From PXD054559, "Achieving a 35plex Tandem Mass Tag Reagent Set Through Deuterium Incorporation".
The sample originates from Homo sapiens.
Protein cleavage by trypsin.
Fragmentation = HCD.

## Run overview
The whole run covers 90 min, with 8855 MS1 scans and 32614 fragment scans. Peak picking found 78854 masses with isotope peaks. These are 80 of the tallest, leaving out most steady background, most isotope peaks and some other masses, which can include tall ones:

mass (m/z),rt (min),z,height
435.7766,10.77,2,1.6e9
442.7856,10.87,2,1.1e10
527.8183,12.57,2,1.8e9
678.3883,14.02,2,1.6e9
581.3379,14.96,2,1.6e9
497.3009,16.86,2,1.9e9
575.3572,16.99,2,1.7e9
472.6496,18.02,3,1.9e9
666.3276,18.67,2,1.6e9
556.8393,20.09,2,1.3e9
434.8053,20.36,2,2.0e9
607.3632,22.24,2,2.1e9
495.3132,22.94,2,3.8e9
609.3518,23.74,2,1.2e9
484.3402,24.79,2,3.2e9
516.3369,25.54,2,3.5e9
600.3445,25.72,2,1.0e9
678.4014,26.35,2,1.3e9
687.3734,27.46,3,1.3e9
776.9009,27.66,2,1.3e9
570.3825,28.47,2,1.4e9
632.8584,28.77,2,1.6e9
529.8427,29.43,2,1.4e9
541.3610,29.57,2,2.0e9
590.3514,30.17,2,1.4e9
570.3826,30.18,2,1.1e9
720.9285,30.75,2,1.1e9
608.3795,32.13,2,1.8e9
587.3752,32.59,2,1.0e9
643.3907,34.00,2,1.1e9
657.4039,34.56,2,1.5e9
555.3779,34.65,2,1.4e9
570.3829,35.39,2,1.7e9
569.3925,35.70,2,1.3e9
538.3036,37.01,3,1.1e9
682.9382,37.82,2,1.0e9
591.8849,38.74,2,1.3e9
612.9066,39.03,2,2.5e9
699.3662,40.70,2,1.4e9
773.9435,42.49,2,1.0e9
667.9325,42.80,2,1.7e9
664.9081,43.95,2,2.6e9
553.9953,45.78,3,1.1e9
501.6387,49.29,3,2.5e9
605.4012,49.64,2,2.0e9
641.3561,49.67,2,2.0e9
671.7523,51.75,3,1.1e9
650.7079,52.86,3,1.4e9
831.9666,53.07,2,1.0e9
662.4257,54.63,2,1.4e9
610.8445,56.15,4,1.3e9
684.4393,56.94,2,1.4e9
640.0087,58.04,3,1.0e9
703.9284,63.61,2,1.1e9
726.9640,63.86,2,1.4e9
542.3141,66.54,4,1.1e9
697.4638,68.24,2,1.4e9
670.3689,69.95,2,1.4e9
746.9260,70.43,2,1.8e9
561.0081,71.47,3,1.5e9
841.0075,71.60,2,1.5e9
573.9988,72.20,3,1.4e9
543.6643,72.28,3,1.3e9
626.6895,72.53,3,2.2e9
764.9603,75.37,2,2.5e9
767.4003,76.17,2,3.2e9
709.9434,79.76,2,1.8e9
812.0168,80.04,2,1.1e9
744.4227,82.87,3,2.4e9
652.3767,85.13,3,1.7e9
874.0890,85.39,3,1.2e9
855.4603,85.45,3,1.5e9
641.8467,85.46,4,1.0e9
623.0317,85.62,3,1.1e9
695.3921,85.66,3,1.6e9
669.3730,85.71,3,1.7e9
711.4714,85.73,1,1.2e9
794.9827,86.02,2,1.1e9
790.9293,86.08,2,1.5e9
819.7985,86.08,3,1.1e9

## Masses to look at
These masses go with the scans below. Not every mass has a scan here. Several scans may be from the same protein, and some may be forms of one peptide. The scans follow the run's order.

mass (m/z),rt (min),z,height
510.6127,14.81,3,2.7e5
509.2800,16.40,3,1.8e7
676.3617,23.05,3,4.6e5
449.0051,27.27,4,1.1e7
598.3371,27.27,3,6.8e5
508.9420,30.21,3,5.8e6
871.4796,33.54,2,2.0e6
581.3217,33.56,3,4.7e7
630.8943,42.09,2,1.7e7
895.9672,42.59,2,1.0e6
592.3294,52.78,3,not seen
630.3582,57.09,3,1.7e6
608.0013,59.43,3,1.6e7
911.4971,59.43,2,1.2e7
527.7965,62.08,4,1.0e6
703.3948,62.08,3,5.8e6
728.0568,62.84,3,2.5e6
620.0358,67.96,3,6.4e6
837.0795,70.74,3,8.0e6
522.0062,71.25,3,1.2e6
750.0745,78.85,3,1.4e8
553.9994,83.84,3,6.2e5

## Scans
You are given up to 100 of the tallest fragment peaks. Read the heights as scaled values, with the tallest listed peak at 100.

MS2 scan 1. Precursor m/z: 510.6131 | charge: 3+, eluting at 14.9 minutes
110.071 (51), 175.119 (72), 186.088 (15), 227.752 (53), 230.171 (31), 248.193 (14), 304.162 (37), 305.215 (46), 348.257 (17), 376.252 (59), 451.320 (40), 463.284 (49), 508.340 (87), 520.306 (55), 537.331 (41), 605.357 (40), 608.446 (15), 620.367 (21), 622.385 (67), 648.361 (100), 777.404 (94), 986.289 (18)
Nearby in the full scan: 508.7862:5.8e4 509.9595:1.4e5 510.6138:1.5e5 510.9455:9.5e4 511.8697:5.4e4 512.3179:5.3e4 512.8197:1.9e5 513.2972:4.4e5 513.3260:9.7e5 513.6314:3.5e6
Candidates:
1. (+304.21)-ASGQEMNGK(+304.21) (very high)
From: Tubulin polymerization-promoting protein family member 3 (TPPP3, Q9BW30)
Fragment ions: 648.361: b4 | 777.404: b5 | 508.340: y2 | 622.385: y3 | 376.252: b1 | 520.306: b3 | 463.284: b2 | 305.215: intact tag | 451.320: y1 | 605.357: y3-NH3 | 620.367: a4 | 348.257: a1 | 186.088: int GQ

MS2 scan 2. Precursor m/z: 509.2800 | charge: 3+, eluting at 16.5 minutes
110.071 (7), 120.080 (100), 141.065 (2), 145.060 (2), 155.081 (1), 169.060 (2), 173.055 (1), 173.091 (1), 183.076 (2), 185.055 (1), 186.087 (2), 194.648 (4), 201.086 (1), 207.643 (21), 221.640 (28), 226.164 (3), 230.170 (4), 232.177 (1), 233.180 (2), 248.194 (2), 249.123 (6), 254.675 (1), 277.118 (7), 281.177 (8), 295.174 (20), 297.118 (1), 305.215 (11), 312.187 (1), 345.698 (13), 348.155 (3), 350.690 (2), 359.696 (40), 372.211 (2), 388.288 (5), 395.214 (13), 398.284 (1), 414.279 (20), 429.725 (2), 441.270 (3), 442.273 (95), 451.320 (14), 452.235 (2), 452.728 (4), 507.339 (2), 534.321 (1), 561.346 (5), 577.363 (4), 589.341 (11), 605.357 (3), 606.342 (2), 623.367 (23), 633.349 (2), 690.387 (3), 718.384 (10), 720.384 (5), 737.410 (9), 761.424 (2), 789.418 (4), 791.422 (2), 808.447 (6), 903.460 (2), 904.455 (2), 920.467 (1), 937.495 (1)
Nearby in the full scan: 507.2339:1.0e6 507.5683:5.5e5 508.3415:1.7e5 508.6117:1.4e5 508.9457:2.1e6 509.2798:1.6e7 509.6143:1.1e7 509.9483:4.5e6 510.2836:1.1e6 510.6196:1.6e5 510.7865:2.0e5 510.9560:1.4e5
Candidates:
1. (+304.21)-HFEANN(+0.98)GK(+304.21) (high)
From: Leucine--tRNA ligase, cytoplasmic (LARS1, Q9P2J5)
Fragment ions: 120.080: imm. F | 442.273: b1 | 359.696: b3++ | 221.640: b1++ | 623.367: y3 | 414.279: a1 | 295.174: b2++ | 451.320: y1 | 395.214: b4++ | 305.215: intact tag | 589.341: b2 | 718.384: b3 | 737.410: y4 | 110.071: imm. H | 277.118: int FE | 249.123: int FE-CO | 808.447: y5 | 561.346: a2 | 720.384: y4-NH3 | 789.418: b4 | 348.155: int FEA | 690.387: a3 | 605.357: y3-H2O | 226.164: y1++ | 186.087: int AN | 183.076: int EA-H2O | 903.460: b5 | 145.060: int N(+0.98)G-CO | 452.235: b5++ | 791.422: y5-NH3 | 350.690: b3-H2O++ | 606.342: y3-NH3 | 761.424: a4 | 173.055: int N(+0.98)G | 312.187: y3++ | 254.675: y2++ | 201.086: int EA | 173.091: int EA-CO | 937.495: y6 | 920.467: y6-NH3

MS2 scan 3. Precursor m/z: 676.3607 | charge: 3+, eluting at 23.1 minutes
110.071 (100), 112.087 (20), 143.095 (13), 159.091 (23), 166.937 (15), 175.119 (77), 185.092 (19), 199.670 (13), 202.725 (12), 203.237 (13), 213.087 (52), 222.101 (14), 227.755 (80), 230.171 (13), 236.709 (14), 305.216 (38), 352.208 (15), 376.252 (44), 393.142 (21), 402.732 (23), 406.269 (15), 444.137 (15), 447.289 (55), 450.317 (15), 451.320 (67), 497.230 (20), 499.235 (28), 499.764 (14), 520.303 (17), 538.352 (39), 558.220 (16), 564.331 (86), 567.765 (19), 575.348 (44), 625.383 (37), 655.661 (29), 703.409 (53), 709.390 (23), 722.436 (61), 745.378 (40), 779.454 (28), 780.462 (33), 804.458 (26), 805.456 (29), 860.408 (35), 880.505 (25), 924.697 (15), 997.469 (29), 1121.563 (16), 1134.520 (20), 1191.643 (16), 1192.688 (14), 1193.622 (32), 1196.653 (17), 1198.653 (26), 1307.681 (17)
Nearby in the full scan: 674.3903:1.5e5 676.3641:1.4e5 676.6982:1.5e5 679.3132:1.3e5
Candidates:
1. (+304.21)-AAQQTPDMTGPSSK(+304.21) (very high)
From: Zinc finger protein 521 (ZNF521, Q96K83)
Fragment ions: 451.320: y1 | 722.436: y4 | 447.289: b2 | 703.409: b4 | 575.348: b3 | 376.252: b1 | 538.352: y2 | 305.216: intact tag | 625.383: y3 | 779.454: y5 | 804.458: b5 | 880.505: y6

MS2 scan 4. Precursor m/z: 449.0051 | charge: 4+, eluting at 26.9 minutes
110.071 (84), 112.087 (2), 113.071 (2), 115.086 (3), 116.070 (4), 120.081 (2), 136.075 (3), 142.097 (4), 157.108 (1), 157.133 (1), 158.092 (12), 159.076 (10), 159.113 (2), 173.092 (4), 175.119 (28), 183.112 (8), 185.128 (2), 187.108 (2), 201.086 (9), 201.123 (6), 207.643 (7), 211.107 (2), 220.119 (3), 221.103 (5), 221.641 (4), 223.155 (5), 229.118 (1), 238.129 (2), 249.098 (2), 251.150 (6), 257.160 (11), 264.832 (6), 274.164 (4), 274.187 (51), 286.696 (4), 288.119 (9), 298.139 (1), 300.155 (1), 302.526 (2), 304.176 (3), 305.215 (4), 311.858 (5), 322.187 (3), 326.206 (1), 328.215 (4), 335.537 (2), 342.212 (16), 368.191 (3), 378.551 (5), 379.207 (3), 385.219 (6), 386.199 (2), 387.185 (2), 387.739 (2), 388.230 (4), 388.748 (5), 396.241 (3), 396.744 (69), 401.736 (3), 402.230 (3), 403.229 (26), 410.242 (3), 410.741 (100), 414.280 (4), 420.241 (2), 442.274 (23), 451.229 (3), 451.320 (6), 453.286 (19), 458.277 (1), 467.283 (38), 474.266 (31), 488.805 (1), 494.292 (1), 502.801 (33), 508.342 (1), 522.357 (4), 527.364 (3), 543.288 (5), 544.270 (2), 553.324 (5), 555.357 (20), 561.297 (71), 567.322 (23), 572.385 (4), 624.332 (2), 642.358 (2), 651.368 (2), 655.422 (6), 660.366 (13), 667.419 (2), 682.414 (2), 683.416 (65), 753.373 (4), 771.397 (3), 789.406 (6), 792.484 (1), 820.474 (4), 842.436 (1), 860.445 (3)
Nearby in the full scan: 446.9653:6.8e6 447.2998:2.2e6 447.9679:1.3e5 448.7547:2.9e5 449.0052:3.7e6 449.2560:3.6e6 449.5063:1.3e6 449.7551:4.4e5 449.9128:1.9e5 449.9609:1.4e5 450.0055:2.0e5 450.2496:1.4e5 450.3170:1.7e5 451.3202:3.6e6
Candidates:
1. (+304.21)-HLQHLAEVSAEVR (very high)
From: Outer kinetochore KNL1 complex subunit ZWINT (ZWINT, O95229)
Fragment ions: 410.741: b4++ | 110.071: imm. H | 561.297: y5 | 683.416: b3 | 274.187: y2 | 467.283: b5++ | 502.801: b6++ | 474.266: y4 | 175.119: y1 | 403.229: y3 | 567.322: b7++ | 442.274: b1 | 555.357: b2 | 342.212: b3++ | 660.366: y6 | 158.092: y1-NH3 | 257.160: y2-NH3 | 159.076: int SA | 201.086: int AE | 288.119: int SAE | 789.406: y7 | 655.422: a3 | 251.150: int HL | 201.123: int EV-CO | 385.219: y3-H2O | 378.551: b7+++ | 223.155: int HL-CO | 311.858: b5+++ | 543.288: y5-H2O | 274.164: b4+++ | 221.641: b1++ | 173.092: int AE-CO | 820.474: b4 | 414.280: a1 | 305.215: intact tag | 451.229: int HLAE | 402.230: b4-NH3++ | 401.736: b4-H2O++ | 860.445: y8 | 527.364: a2 | 771.397: y7-H2O | 322.187: int HLA | 379.207: int LQH | 335.537: b6+++ | 185.128: int LA | 386.199: y3-NH3 | 211.107: int EV-H2O | 112.087: imm. R-NH3 | 387.185: int AEVS | 544.270: y5-NH3 | 651.368: b9-H2O++ | 187.108: int VS | 159.113: int VS-CO | 642.358: y6-H2O | 792.484: a4 | 157.133: int LA-CO | 229.118: int EV | 494.292: b6-NH3++ | 458.277: b5-H2O++ | 842.436: y8-H2O | 157.108: y1-H2O | 300.155: int AEV

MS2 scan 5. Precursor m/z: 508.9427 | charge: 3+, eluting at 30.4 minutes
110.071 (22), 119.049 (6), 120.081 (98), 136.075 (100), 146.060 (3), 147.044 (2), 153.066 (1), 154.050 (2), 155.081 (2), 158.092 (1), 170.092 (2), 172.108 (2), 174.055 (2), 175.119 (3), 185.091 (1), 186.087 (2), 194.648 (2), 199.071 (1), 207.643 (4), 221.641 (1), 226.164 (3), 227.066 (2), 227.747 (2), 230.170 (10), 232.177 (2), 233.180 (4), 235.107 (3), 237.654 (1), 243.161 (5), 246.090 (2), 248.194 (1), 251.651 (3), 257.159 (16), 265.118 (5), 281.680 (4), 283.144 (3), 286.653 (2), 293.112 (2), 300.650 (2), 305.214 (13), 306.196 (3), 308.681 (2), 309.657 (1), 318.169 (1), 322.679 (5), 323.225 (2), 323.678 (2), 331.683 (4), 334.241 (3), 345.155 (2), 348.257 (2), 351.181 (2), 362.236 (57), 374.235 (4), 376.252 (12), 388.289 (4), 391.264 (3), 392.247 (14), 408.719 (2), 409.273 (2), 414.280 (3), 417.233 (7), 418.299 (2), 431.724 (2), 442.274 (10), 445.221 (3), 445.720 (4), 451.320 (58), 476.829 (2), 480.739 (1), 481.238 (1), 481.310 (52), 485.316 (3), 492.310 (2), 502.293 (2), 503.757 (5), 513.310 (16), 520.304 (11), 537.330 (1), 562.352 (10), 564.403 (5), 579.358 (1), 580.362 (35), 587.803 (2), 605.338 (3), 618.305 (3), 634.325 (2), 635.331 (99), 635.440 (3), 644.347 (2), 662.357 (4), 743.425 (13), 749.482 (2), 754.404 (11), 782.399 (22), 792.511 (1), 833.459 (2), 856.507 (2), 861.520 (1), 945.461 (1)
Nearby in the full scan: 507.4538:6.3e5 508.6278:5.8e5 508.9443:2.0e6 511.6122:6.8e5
Candidates:
1. (+304.21)-SQDFYEK(+304.21) (very high)
From: NADH dehydrogenase [ubiquinone] 1 alpha subcomplex assembly factor 2 (NDUFAF2, Q8N183)
Fragment ions: 136.075: imm. Y | 635.331: b3 | 120.081: imm. F | 451.320: y1 | 580.362: y2 | 782.399: b4 | 392.247: b1 | 305.214: intact tag | 743.425: y3 | 520.304: b2 | 754.404: a4 | 562.352: y2-H2O | 265.118: int YE-CO | 281.680: y2-H2O++ | 618.305: b3-NH3 | 226.164: y1++ | 293.112: int YE | 502.293: b2-H2O | 492.310: a2 | 945.461: b5

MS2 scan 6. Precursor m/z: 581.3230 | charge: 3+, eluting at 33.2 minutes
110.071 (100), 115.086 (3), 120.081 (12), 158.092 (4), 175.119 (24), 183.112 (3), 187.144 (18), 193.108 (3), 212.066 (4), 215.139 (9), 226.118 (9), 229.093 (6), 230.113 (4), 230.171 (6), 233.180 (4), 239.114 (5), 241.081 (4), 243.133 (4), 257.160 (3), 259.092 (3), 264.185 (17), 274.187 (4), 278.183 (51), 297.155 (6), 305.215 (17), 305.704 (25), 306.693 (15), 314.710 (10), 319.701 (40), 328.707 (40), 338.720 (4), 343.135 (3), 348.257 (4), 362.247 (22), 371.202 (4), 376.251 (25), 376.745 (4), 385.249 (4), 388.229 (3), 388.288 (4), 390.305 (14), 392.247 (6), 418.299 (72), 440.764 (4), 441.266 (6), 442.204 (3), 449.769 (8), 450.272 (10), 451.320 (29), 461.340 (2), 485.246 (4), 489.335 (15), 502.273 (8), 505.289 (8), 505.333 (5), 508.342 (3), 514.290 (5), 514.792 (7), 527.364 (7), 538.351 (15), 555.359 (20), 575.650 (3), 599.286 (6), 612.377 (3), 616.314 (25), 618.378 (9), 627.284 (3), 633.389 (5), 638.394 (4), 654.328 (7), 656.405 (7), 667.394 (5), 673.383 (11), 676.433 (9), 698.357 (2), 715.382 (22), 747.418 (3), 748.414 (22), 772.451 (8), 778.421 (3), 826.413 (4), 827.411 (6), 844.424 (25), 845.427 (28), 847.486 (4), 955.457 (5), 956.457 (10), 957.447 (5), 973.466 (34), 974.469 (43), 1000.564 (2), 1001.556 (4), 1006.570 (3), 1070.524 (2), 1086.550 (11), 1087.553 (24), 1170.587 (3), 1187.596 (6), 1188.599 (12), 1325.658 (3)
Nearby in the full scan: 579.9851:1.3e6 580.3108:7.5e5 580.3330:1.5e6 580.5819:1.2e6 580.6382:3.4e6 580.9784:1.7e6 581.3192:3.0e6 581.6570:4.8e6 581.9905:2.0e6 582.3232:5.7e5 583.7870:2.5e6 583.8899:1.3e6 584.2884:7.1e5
Candidates:
1. (+304.21)-LHTLEEVNNNVR (very high)
From: ADP-ribosylation factor-binding protein GGA3 (GGA3, Q9NZ52)
Fragment ions: 110.071: imm. H | 418.299: b1 | 278.183: b2++ | 328.707: b3++ | 319.701: b3-H2O++ | 973.466: y8 | 616.314: y5 | 844.424: y7 | 175.119: y1 | 715.382: y6 | 555.359: b2 | 187.144: int TL-CO | 305.215: intact tag | 390.305: a1 | 1086.550: y9 | 215.139: int TL | 449.769: b5++ | 502.273: y4 | 505.289: b6-H2O++ | 654.328: y11-NH3++ | 527.364: a2 | 656.405: b3 | 599.286: y5-NH3 | 229.093: int NN | 827.411: y7-NH3 | 1187.596: y10 | 955.457: y8-H2O | 514.290: b6++ | 239.114: int HT | 826.413: y7-H2O | 274.187: y2 | 440.764: b5-H2O++ | 385.249: b4++ | 243.133: int LE | 485.246: y4-NH3 | 241.081: int EE-H2O | 638.394: b3-H2O | 158.092: y1-NH3 | 371.202: y3-NH3 | 575.650: precursor-NH3+++ | 257.160: y2-NH3 | 1170.587: y10-NH3 | 259.092: int EE | 343.135: int NNN | 442.204: int VNNN | 388.229: y3 | 698.357: y6-NH3

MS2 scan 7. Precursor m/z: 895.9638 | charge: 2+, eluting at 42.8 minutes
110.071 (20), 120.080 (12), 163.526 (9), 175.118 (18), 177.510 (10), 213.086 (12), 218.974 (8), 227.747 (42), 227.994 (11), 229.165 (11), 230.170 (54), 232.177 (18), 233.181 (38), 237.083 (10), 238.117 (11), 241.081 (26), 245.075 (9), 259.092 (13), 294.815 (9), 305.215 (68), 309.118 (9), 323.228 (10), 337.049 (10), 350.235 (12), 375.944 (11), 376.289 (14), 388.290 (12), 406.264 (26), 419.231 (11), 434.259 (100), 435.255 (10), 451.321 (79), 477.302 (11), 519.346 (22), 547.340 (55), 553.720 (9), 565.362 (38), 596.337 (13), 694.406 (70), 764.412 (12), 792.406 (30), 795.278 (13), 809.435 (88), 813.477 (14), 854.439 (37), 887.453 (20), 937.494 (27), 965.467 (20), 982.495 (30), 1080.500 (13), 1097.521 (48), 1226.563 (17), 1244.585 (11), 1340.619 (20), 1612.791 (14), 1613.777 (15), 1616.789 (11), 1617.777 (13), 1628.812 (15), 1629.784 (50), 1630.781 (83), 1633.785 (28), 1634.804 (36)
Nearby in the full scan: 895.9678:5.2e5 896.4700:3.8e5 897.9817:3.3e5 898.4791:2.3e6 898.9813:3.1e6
Candidates:
1. (+304.21)-ELFDQC(+57.02)ENK(+304.21) (very high)
From: ADP-ribosylation factor-binding protein GGA3 (GGA3, Q9NZ52)
Fragment ions: 434.259: b1 | 809.435: b4 | 451.321: y1 | 694.406: b3 | 305.215: intact tag | 547.340: b2 | 1097.521: b6 | 565.362: y2 | 854.439: y4 | 982.495: y5 | 937.494: b5 | 406.264: a1 | 519.346: a2 | 965.467: y5-NH3 | 887.453: precursor-NH3++ | 1340.619: b8 | 1226.563: b7 | 1080.500: b6-NH3 | 120.080: imm. F | 1244.585: y7

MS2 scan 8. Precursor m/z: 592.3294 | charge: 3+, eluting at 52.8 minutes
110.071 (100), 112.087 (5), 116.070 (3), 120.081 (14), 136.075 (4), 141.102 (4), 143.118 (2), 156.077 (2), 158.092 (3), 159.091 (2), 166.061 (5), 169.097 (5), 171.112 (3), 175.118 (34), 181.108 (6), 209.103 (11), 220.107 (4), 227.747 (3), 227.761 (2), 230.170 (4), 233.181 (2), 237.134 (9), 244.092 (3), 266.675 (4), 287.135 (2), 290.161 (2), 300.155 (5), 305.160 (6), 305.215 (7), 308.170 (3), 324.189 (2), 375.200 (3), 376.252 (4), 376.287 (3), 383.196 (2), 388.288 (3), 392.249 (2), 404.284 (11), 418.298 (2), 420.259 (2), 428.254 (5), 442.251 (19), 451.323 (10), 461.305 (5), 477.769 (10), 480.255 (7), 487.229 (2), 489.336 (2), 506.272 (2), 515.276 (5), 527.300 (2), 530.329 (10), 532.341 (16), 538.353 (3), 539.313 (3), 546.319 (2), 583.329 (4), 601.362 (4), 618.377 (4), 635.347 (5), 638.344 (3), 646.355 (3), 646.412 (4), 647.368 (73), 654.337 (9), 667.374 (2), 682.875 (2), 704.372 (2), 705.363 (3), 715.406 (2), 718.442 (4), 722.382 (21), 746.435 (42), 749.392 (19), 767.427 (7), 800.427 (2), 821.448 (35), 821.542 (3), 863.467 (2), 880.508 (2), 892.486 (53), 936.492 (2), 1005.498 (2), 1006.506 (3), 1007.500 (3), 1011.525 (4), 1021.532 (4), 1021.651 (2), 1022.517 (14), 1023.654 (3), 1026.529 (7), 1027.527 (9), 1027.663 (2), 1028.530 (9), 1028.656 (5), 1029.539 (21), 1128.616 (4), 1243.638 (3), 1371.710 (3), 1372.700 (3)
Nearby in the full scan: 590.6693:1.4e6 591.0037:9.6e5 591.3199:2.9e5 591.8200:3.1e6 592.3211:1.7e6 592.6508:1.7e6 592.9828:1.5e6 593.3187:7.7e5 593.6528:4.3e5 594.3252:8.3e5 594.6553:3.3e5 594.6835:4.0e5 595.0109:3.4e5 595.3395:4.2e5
Candidates:
1. (+304.21)-VQDVHAVEISAFR (very high)
From: Solute carrier family 35 member G1 (SLC35G1, Q2M3R5)
Fragment ions: 110.071: imm. H | 647.368: b3 | 892.486: y8 | 746.435: b4 | 821.448: y7 | 175.118: y1 | 722.382: y6 | 1029.539: y9 | 442.251: b5++ | 532.341: b2 | 120.081: imm. F | 404.284: b1 | 209.103: int HA | 477.769: b6++ | 237.134: int VH | 305.215: intact tag | 480.255: y4 | 305.160: y2-NH3 | 181.108: int HA-CO | 515.276: y9++ | 300.155: int AVE | 112.087: imm. R-NH3 | 718.442: a4 | 1128.616: y10 | 308.170: int VHA | 1243.638: y11 | 1371.710: y12 | 171.112: int AV | 376.287: a1 | 158.092: y1-NH3 | 244.092: int QD | 143.118: int AV-CO | 704.372: y6-H2O | 682.875: b10-H2O++ | 527.300: b7++ | 506.272: y9-H2O++

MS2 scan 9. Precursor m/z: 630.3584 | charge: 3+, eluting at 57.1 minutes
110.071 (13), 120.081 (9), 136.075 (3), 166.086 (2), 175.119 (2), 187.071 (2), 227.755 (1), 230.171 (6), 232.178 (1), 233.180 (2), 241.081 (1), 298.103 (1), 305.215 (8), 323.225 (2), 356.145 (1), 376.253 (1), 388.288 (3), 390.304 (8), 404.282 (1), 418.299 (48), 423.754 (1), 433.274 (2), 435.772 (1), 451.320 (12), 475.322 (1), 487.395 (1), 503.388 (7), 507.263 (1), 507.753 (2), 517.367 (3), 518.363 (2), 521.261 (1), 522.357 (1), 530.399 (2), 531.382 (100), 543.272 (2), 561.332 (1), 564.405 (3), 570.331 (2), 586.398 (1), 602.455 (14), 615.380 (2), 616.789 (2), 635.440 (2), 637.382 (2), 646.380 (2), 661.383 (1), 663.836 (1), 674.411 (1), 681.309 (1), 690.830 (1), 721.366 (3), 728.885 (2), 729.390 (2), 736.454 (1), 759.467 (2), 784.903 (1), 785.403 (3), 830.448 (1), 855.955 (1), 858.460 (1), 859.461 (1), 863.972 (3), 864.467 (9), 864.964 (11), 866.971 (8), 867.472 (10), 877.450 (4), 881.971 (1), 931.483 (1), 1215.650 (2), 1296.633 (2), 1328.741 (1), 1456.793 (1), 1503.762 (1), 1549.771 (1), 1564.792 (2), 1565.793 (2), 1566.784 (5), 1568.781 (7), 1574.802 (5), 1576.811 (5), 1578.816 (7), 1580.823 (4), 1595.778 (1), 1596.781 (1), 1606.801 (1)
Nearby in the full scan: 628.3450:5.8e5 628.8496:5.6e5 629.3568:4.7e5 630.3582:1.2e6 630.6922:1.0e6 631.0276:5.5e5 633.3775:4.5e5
Candidates:
1. (+304.21)-QQIESEVANLK(+304.21) and a sodium ion in place of a proton (+21.982 Da), position not fixed by the fragments (very low)
2. (+304.21)-QHYRDYSALK(+304.21) (very low)
From: COP9 signalosome complex subunit 7a (COPS7A, Q9UBW8), if the peptide is right
Fragment ions (top candidate): 451.320: y1 | 305.215: intact tag | 564.405: y2 | 433.274: b1 | 1215.650: y8 | 561.332: b2 | 674.411: b3 | 1328.741: y9 | 1456.793: y10

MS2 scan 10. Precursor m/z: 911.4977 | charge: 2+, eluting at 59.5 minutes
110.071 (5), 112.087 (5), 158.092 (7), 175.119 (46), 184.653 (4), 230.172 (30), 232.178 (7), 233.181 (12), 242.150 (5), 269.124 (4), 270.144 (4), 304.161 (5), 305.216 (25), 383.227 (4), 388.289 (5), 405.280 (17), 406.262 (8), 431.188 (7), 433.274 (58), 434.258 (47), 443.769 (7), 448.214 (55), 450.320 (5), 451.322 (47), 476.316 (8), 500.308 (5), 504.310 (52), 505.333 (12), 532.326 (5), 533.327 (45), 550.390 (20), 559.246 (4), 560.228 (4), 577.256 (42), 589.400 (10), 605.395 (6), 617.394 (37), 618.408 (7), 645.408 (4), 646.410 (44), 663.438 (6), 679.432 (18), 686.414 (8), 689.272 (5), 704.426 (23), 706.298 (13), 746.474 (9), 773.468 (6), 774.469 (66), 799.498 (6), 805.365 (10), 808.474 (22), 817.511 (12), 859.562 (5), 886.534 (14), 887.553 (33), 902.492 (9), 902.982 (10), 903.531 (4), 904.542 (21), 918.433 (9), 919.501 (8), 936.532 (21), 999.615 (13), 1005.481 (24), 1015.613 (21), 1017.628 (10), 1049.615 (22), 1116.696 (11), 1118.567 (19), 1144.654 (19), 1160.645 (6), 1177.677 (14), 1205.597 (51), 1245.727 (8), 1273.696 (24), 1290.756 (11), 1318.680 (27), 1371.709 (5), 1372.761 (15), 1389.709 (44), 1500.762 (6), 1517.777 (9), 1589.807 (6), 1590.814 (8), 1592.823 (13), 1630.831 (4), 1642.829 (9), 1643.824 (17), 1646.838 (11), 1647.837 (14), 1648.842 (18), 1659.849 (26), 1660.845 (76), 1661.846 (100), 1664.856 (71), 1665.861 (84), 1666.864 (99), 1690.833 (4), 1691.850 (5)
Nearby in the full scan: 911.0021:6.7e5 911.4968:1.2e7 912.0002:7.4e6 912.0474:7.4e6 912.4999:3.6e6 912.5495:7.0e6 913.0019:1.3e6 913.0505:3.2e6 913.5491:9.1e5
Candidates:
1. (+304.21)-QAISLSLVEEGSER (very high)
From: Tight junction-associated protein 1 (TJAP1, Q5JTD0)
Fragment ions: 433.274: b1 | 448.214: y4 | 504.310: b2 | 1205.597: y11 | 175.119: y1 | 1389.709: y13 | 577.256: y5 | 617.394: b3 | 1318.680: y12 | 305.216: intact tag | 1005.481: y9 | 704.426: b4 | 904.542: b6 | 1118.567: y10 | 405.280: a1 | 886.534: b6-H2O | 999.615: b7-H2O | 706.298: y6 | 817.511: b5 | 1116.696: b8 | 902.982: precursor-NH3++ | 1017.628: b7 | 589.400: a3 | 805.365: y7 | 902.492: precursor-H2O++ | 1245.727: b9 | 476.316: a2 | 686.414: b4-H2O | 431.188: y4-NH3 | 158.092: y1-NH3 | 799.498: b5-H2O | 112.087: imm. R-NH3 | 304.161: y2 | 689.272: y6-NH3 | 1371.709: y13-H2O | 1630.831: b13-NH3 | 560.228: y5-NH3 | 559.246: y5-H2O

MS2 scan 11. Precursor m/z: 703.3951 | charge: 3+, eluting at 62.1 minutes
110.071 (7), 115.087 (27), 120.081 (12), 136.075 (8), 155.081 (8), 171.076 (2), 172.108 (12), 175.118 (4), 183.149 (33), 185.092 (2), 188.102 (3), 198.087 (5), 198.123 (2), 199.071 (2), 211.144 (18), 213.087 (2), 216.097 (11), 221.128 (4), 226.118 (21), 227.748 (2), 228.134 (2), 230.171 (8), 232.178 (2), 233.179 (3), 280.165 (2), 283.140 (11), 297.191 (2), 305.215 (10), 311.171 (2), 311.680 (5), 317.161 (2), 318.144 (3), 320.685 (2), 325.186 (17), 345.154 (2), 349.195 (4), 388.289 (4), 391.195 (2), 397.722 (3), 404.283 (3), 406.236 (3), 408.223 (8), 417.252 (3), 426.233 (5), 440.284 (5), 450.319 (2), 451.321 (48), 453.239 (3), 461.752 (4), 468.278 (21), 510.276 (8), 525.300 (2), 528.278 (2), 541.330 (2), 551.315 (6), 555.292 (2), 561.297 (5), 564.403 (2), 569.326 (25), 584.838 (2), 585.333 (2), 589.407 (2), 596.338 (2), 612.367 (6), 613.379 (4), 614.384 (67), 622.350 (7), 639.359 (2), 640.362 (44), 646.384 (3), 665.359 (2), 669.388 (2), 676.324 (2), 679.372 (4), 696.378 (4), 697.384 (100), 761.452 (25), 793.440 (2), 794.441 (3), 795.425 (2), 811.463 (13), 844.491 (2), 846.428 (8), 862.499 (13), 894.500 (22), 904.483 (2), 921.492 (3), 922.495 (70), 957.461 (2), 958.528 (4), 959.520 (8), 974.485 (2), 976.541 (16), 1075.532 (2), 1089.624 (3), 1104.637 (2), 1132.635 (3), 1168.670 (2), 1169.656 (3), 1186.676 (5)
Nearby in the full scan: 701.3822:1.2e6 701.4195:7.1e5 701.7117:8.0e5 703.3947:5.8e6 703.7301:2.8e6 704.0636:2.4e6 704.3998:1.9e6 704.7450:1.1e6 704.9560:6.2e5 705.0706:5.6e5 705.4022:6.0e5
Candidates:
1. (+304.21)-YTAGPQPLNTFYK(+304.21) (very high)
From: Acetyl-coenzyme A transporter 1 (SLC33A1, O00400)
Fragment ions: 697.384: b4 | 922.495: b6 | 614.384: y2 | 451.321: y1 | 640.362: b3 | 183.149: int PL-CO | 569.326: b2 | 761.452: y3 | 894.500: a6 | 226.118: int PQ | 468.278: b1 | 211.144: int PL | 325.186: int PLN | 976.541: y5 | 862.499: y4 | 120.081: imm. F | 216.097: int NT | 283.140: int GPQ | 305.215: intact tag | 136.075: imm. Y | 155.081: int GP | 959.520: y5-NH3 | 622.350: b3-H2O | 612.367: a3 | 551.315: b2-H2O | 426.233: int PLNT | 440.284: a1 | 1186.676: y7 | 198.087: int NT-H2O | 679.372: b4-H2O | 958.528: y5-H2O | 1169.656: y7-NH3 | 794.441: b5 | 188.102: int NT-CO | 1089.624: y6 | 1132.635: b8 | 844.491: y4-H2O | 585.333: y7-NH3++ | 198.123: int PQ-CO | 228.134: int LN | 669.388: a4 | 904.483: b6-H2O | 1168.670: y7-H2O | 584.838: y7-H2O++ | 1104.637: a8 | 541.330: a2

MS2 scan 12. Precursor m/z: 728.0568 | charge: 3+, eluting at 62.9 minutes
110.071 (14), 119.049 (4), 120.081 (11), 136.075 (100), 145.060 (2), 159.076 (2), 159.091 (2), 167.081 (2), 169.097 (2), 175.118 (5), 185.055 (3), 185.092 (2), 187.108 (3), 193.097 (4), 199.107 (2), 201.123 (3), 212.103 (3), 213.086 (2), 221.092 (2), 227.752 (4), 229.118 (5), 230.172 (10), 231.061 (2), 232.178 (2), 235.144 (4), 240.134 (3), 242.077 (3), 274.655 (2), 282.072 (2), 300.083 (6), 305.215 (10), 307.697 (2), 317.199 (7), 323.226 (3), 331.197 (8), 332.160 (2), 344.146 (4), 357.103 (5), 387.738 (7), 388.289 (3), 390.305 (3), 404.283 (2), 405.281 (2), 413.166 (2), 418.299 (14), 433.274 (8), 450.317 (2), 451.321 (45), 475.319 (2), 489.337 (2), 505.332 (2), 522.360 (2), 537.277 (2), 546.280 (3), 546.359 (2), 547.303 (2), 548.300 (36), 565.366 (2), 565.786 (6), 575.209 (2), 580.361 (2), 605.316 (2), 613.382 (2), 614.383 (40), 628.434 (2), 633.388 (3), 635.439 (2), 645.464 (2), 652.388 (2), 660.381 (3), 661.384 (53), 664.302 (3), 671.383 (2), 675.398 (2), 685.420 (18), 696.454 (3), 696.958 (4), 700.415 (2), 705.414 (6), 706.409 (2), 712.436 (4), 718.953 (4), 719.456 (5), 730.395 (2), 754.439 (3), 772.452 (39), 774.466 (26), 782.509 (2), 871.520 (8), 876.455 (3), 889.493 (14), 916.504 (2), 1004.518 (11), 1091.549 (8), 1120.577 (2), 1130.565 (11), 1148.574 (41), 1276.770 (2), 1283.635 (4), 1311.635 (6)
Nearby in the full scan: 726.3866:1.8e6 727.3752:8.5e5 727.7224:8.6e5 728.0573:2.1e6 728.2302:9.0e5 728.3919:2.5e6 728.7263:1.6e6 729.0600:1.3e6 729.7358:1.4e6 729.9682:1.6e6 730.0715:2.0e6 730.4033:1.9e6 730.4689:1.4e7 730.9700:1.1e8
Candidates:
1. (+304.21)-QDILDDSGYVSAYK(+304.21) (very high)
From: Tubulin polymerization-promoting protein family member 3 (TPPP3, Q9BW30)
Fragment ions: 136.075: imm. Y | 661.384: b3 | 451.321: y1 | 1148.574: b8 | 614.383: y2 | 772.452: y4 | 548.300: b2 | 774.466: b4 | 685.420: y3 | 889.493: b5 | 1130.565: b8-H2O | 1004.518: b6 | 305.215: intact tag | 871.520: y5 | 1091.549: b7 | 433.274: b1 | 1311.635: b9 | 229.118: int DI | 1283.635: a9 | 344.146: int LDD | 193.097: int GY-CO | 201.123: int DI-CO | 633.388: a3 | 187.108: int VS | 754.439: y4-H2O | 1120.577: a8 | 145.060: int SG | 169.097: int VS-H2O | 159.076: int SA | 221.092: int GY | 231.061: int DD | 307.697: y2++ | 405.281: a1

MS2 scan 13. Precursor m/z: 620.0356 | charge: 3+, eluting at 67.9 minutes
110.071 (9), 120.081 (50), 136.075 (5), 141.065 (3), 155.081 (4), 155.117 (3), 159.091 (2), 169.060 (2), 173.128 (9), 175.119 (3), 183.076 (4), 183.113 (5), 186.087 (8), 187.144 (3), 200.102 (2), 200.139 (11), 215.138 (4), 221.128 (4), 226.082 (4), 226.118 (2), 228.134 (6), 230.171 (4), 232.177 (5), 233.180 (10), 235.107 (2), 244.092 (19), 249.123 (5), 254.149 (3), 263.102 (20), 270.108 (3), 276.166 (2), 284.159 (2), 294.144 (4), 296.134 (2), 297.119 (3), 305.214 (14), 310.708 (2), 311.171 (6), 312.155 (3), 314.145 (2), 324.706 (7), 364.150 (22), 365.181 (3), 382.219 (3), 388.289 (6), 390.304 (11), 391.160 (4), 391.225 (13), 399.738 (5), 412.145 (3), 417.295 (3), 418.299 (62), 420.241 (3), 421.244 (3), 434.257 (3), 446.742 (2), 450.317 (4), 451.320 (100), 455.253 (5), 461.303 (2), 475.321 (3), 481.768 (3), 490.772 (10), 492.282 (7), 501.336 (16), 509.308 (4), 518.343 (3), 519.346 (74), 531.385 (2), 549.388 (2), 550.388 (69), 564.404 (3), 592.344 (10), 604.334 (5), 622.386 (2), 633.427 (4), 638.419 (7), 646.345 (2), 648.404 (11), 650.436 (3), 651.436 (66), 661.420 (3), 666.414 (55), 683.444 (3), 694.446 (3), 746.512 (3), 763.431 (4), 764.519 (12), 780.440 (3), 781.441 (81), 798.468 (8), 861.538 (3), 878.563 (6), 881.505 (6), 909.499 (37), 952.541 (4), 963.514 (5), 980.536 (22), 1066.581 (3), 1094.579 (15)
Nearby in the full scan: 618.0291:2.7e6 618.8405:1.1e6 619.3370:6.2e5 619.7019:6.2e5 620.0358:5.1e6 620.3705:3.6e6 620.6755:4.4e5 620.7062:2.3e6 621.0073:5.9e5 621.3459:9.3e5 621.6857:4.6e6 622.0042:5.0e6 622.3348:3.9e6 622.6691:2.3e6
Candidates:
1. (+304.21)-ITFDQANLTVK(+304.21) (very high)
From: Galectin-1 (LGALS1, P09382)
Fragment ions: 451.320: y1 | 781.441: b4 | 519.346: b2 | 550.388: y2 | 651.436: y3 | 418.299: b1 | 666.414: b3 | 120.081: imm. F | 909.499: b5 | 364.150: int TFD | 980.536: b6 | 263.102: int FD | 244.092: int DQ | 501.336: b2-H2O | 1094.579: b7 | 305.214: intact tag | 764.519: y4 | 200.139: int NL-CO | 390.304: a1 | 648.404: b3-H2O | 186.087: int AN | 638.419: a3 | 881.505: a5 | 228.134: int NL | 878.563: y5 | 249.123: int TF | 963.514: b6-NH3 | 221.128: int TF-CO | 391.160: int FDQ | 215.138: int LT | 763.431: b4-H2O | 952.541: a6 | 633.427: y3-H2O | 1066.581: a7 | 861.538: y5-NH3 | 746.512: y4-H2O | 187.144: int LT-CO | 314.145: int QAN | 235.107: int FD-CO | 200.102: int QA

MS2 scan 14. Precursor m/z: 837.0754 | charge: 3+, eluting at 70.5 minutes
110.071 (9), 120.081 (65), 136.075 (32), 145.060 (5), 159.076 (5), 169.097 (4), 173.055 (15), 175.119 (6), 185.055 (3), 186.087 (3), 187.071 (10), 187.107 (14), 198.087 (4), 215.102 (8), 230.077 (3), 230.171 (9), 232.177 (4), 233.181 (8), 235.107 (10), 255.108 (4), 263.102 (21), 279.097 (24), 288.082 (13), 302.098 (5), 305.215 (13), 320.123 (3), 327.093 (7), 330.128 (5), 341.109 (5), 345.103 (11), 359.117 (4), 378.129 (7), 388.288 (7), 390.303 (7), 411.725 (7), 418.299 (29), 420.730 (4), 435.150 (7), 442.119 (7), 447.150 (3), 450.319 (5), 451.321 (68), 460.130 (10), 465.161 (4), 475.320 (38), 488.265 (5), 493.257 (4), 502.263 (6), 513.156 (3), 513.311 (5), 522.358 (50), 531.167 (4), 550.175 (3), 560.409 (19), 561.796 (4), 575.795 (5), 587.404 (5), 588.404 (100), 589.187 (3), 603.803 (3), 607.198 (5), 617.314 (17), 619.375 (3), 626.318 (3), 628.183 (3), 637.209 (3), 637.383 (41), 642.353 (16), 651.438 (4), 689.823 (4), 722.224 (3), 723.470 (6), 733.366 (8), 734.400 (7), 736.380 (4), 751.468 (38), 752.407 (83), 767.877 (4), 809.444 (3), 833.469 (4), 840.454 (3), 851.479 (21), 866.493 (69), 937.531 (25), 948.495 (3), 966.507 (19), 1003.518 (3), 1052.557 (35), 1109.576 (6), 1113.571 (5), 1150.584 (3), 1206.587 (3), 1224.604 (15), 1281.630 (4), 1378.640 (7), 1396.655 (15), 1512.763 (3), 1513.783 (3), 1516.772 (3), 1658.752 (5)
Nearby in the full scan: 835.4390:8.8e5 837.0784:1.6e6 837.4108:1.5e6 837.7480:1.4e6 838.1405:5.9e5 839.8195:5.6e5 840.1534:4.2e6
Candidates:
1. (+304.21)-LGIYDADGDGDFDVDDAK(+304.21) (very high)
From: Aspartyl/asparaginyl beta-hydroxylase (ASPH, Q12797)
Fragment ions: 588.404: b3 | 752.407: y4 | 866.493: b5 | 451.321: y1 | 120.081: imm. F | 522.358: y2 | 637.383: y3 | 751.468: b4 | 475.320: b2 | 1052.557: b7 | 136.075: imm. Y | 418.299: b1 | 937.531: b6 | 279.097: int YD | 851.479: y5 | 263.102: int DF | 560.409: a3 | 966.507: y6 | 173.055: int DG | 1396.655: b11 | 1224.604: b9 | 187.107: int DV-CO | 288.082: int DGD | 305.215: intact tag | 345.103: int DGDG | 235.107: int DF-CO | 187.071: int DA | 215.102: int DV | 378.129: int DFD | 1378.640: b11-H2O | 390.303: a1 | 734.400: y4-H2O | 435.150: int DGDF | 1109.576: b8 | 723.470: a4 | 302.098: int DAD | 159.076: int DA-CO | 330.128: int DVD | 1658.752: b13 | 1113.571: y7 | 145.060: int DG-CO | 359.117: int DADG | 465.161: int YDAD | 833.469: y5-H2O | 1281.630: b10 | 619.375: y3-H2O | 948.495: y6-H2O | 230.077: int GDG | 1206.587: b9-H2O | 320.123: int GDF

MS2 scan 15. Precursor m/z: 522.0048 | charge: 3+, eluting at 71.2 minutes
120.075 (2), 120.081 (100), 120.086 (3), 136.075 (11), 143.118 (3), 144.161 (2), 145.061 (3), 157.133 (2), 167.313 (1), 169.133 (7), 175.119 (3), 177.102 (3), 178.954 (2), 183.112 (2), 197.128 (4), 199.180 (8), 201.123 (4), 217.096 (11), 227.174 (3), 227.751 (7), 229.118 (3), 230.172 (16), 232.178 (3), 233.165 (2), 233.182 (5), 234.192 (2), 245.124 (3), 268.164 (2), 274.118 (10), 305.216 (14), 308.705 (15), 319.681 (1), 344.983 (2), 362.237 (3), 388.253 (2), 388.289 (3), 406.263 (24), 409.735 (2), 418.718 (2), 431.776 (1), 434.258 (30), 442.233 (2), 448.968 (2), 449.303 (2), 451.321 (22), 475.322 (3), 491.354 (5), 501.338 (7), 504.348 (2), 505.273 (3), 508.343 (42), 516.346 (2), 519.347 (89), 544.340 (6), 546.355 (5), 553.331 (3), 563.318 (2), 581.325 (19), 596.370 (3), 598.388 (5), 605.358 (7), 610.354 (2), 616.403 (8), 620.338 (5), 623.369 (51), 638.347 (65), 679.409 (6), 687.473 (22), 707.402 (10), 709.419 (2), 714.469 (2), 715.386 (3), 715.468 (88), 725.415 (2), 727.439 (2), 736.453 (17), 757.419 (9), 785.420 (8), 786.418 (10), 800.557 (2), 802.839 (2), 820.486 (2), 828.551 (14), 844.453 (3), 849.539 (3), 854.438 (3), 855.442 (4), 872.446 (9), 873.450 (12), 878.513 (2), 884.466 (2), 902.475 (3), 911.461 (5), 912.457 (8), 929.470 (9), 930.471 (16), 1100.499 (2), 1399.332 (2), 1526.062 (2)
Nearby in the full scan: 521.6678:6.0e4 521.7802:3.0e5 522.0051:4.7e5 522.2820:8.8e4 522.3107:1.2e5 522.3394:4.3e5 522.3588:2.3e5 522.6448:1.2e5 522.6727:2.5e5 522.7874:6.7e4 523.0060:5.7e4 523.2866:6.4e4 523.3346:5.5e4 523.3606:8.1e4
Candidates:
1. (+304.21)-TIPVILDGK(+304.21) (very high)
From: ATP-dependent RNA helicase DDX54 (DDX54, Q8TDD1)
Fragment ions: 519.347: b2 | 715.468: b4 | 623.369: y3 | 508.343: y2 | 406.263: b1 | 451.321: y1 | 687.473: a4 | 736.453: y4 | 828.551: b5 | 305.216: intact tag | 616.403: b3 | 501.338: b2-H2O | 605.358: y3-H2O | 491.354: a2 | 598.388: b3-H2O | 849.539: y5 | 800.557: a5

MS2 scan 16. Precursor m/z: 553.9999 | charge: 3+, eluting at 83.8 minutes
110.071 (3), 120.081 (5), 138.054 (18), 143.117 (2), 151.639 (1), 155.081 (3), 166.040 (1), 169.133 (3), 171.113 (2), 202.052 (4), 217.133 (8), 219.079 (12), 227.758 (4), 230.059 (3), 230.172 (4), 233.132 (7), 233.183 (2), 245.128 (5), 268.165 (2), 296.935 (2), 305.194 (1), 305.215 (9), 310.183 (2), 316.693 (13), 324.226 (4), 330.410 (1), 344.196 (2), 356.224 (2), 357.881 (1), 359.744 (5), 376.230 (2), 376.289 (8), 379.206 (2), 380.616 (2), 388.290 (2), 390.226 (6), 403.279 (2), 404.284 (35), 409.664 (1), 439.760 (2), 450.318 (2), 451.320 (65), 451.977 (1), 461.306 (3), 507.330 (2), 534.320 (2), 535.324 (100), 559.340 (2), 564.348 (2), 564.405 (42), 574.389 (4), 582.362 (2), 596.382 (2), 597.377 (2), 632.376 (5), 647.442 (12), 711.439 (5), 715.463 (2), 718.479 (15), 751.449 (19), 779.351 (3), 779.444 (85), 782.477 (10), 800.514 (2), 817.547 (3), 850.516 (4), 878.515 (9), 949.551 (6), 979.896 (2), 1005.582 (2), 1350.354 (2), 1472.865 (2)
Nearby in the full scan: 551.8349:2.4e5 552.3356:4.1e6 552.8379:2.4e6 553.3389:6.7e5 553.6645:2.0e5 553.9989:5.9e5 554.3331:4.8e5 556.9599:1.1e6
Candidates:
1. (+304.21)-VMPFVAM(+15.99)IK(+304.21) (very high)
From: Leucine--tRNA ligase, cytoplasmic (LARS1, Q9P2J5)
Fragment ions: 535.324: b2 | 779.444: b4 | 451.320: y1 | 564.405: y2 | 404.284: b1 | 751.449: a4 | 718.479: y4-CH4SO | 219.079: int AM(+15.99) | 647.442: y3-CH4SO | 782.477: y4 | 305.215: intact tag | 878.515: b5 | 217.133: int PF-CO | 376.289: a1 | 949.551: b6 | 245.128: int PF | 120.081: imm. F | 711.439: y3 | 632.376: b3 | 324.226: y3-CH4SO++ | 850.516: a5 | 817.547: y5-CH4SO | 507.330: a2 | 171.113: int VA | 356.224: y3++ | 344.196: int PFV | 143.117: int VA-CO

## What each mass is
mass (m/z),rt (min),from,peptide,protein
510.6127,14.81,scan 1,(+304.21)-ASGQEMNGK(+304.21),TPPP3
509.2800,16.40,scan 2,(+304.21)-HFEANN(+0.98)GK(+304.21),LARS1
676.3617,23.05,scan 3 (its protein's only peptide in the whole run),(+304.21)-AAQQTPDMTGPSSK(+304.21),ZNF521 (rests on one peptide)
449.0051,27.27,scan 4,(+304.21)-HLQHLAEVSAEVR,ZWINT
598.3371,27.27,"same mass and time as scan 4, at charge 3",(+304.21)-HLQHLAEVSAEVR,ZWINT
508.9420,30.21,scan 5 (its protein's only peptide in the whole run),(+304.21)-SQDFYEK(+304.21),NDUFAF2 (rests on one peptide)
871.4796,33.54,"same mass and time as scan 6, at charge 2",(+304.21)-LHTLEEVNNNVR,GGA3
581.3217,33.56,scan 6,(+304.21)-LHTLEEVNNNVR,GGA3
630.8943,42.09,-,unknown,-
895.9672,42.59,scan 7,(+304.21)-ELFDQC(+57.02)ENK(+304.21),GGA3
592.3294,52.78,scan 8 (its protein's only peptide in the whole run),(+304.21)-VQDVHAVEISAFR,SLC35G1 (rests on one peptide)
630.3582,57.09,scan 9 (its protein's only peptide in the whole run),(+304.21)-QQIESEVANLK(+304.21) + a sodium ion in place of a proton (+21.982 Da) (site open) (only a guess),"COPS7A, if the peptide is right (rests on one peptide)"
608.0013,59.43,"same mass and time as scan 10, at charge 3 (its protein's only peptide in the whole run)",(+304.21)-QAISLSLVEEGSER,TJAP1 (rests on one peptide)
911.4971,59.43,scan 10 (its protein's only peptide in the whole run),(+304.21)-QAISLSLVEEGSER,TJAP1 (rests on one peptide)
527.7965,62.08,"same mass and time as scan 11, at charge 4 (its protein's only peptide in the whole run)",(+304.21)-YTAGPQPLNTFYK(+304.21),SLC33A1 (rests on one peptide)
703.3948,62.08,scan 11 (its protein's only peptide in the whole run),(+304.21)-YTAGPQPLNTFYK(+304.21),SLC33A1 (rests on one peptide)
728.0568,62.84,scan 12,(+304.21)-QDILDDSGYVSAYK(+304.21),TPPP3
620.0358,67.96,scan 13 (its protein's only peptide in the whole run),(+304.21)-ITFDQANLTVK(+304.21),LGALS1 (rests on one peptide)
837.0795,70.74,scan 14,(+304.21)-LGIYDADGDGDFDVDDAK(+304.21),ASPH
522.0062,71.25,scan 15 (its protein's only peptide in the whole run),(+304.21)-TIPVILDGK(+304.21),DDX54 (rests on one peptide)
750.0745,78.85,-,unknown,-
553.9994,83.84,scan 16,(+304.21)-VMPFVAM(+15.99)IK(+304.21),LARS1

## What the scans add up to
- Scans 1 and 12: 2 peptides of Tubulin polymerization-promoting protein family member 3 (TPPP3, Q9BW30). These scans cover residues 25-33 and 152-165 of its 176 residues.
- Scans 2 and 16: 2 peptides of Leucine--tRNA ligase, cytoplasmic (LARS1, Q9P2J5). These scans cover residues 958-965 and 989-997 of its 1176 residues.
- Scans 6 and 7: 2 peptides of ADP-ribosylation factor-binding protein GGA3 (GGA3, Q9NZ52). These scans cover residues 215-226 and 250-258 of its 723 residues.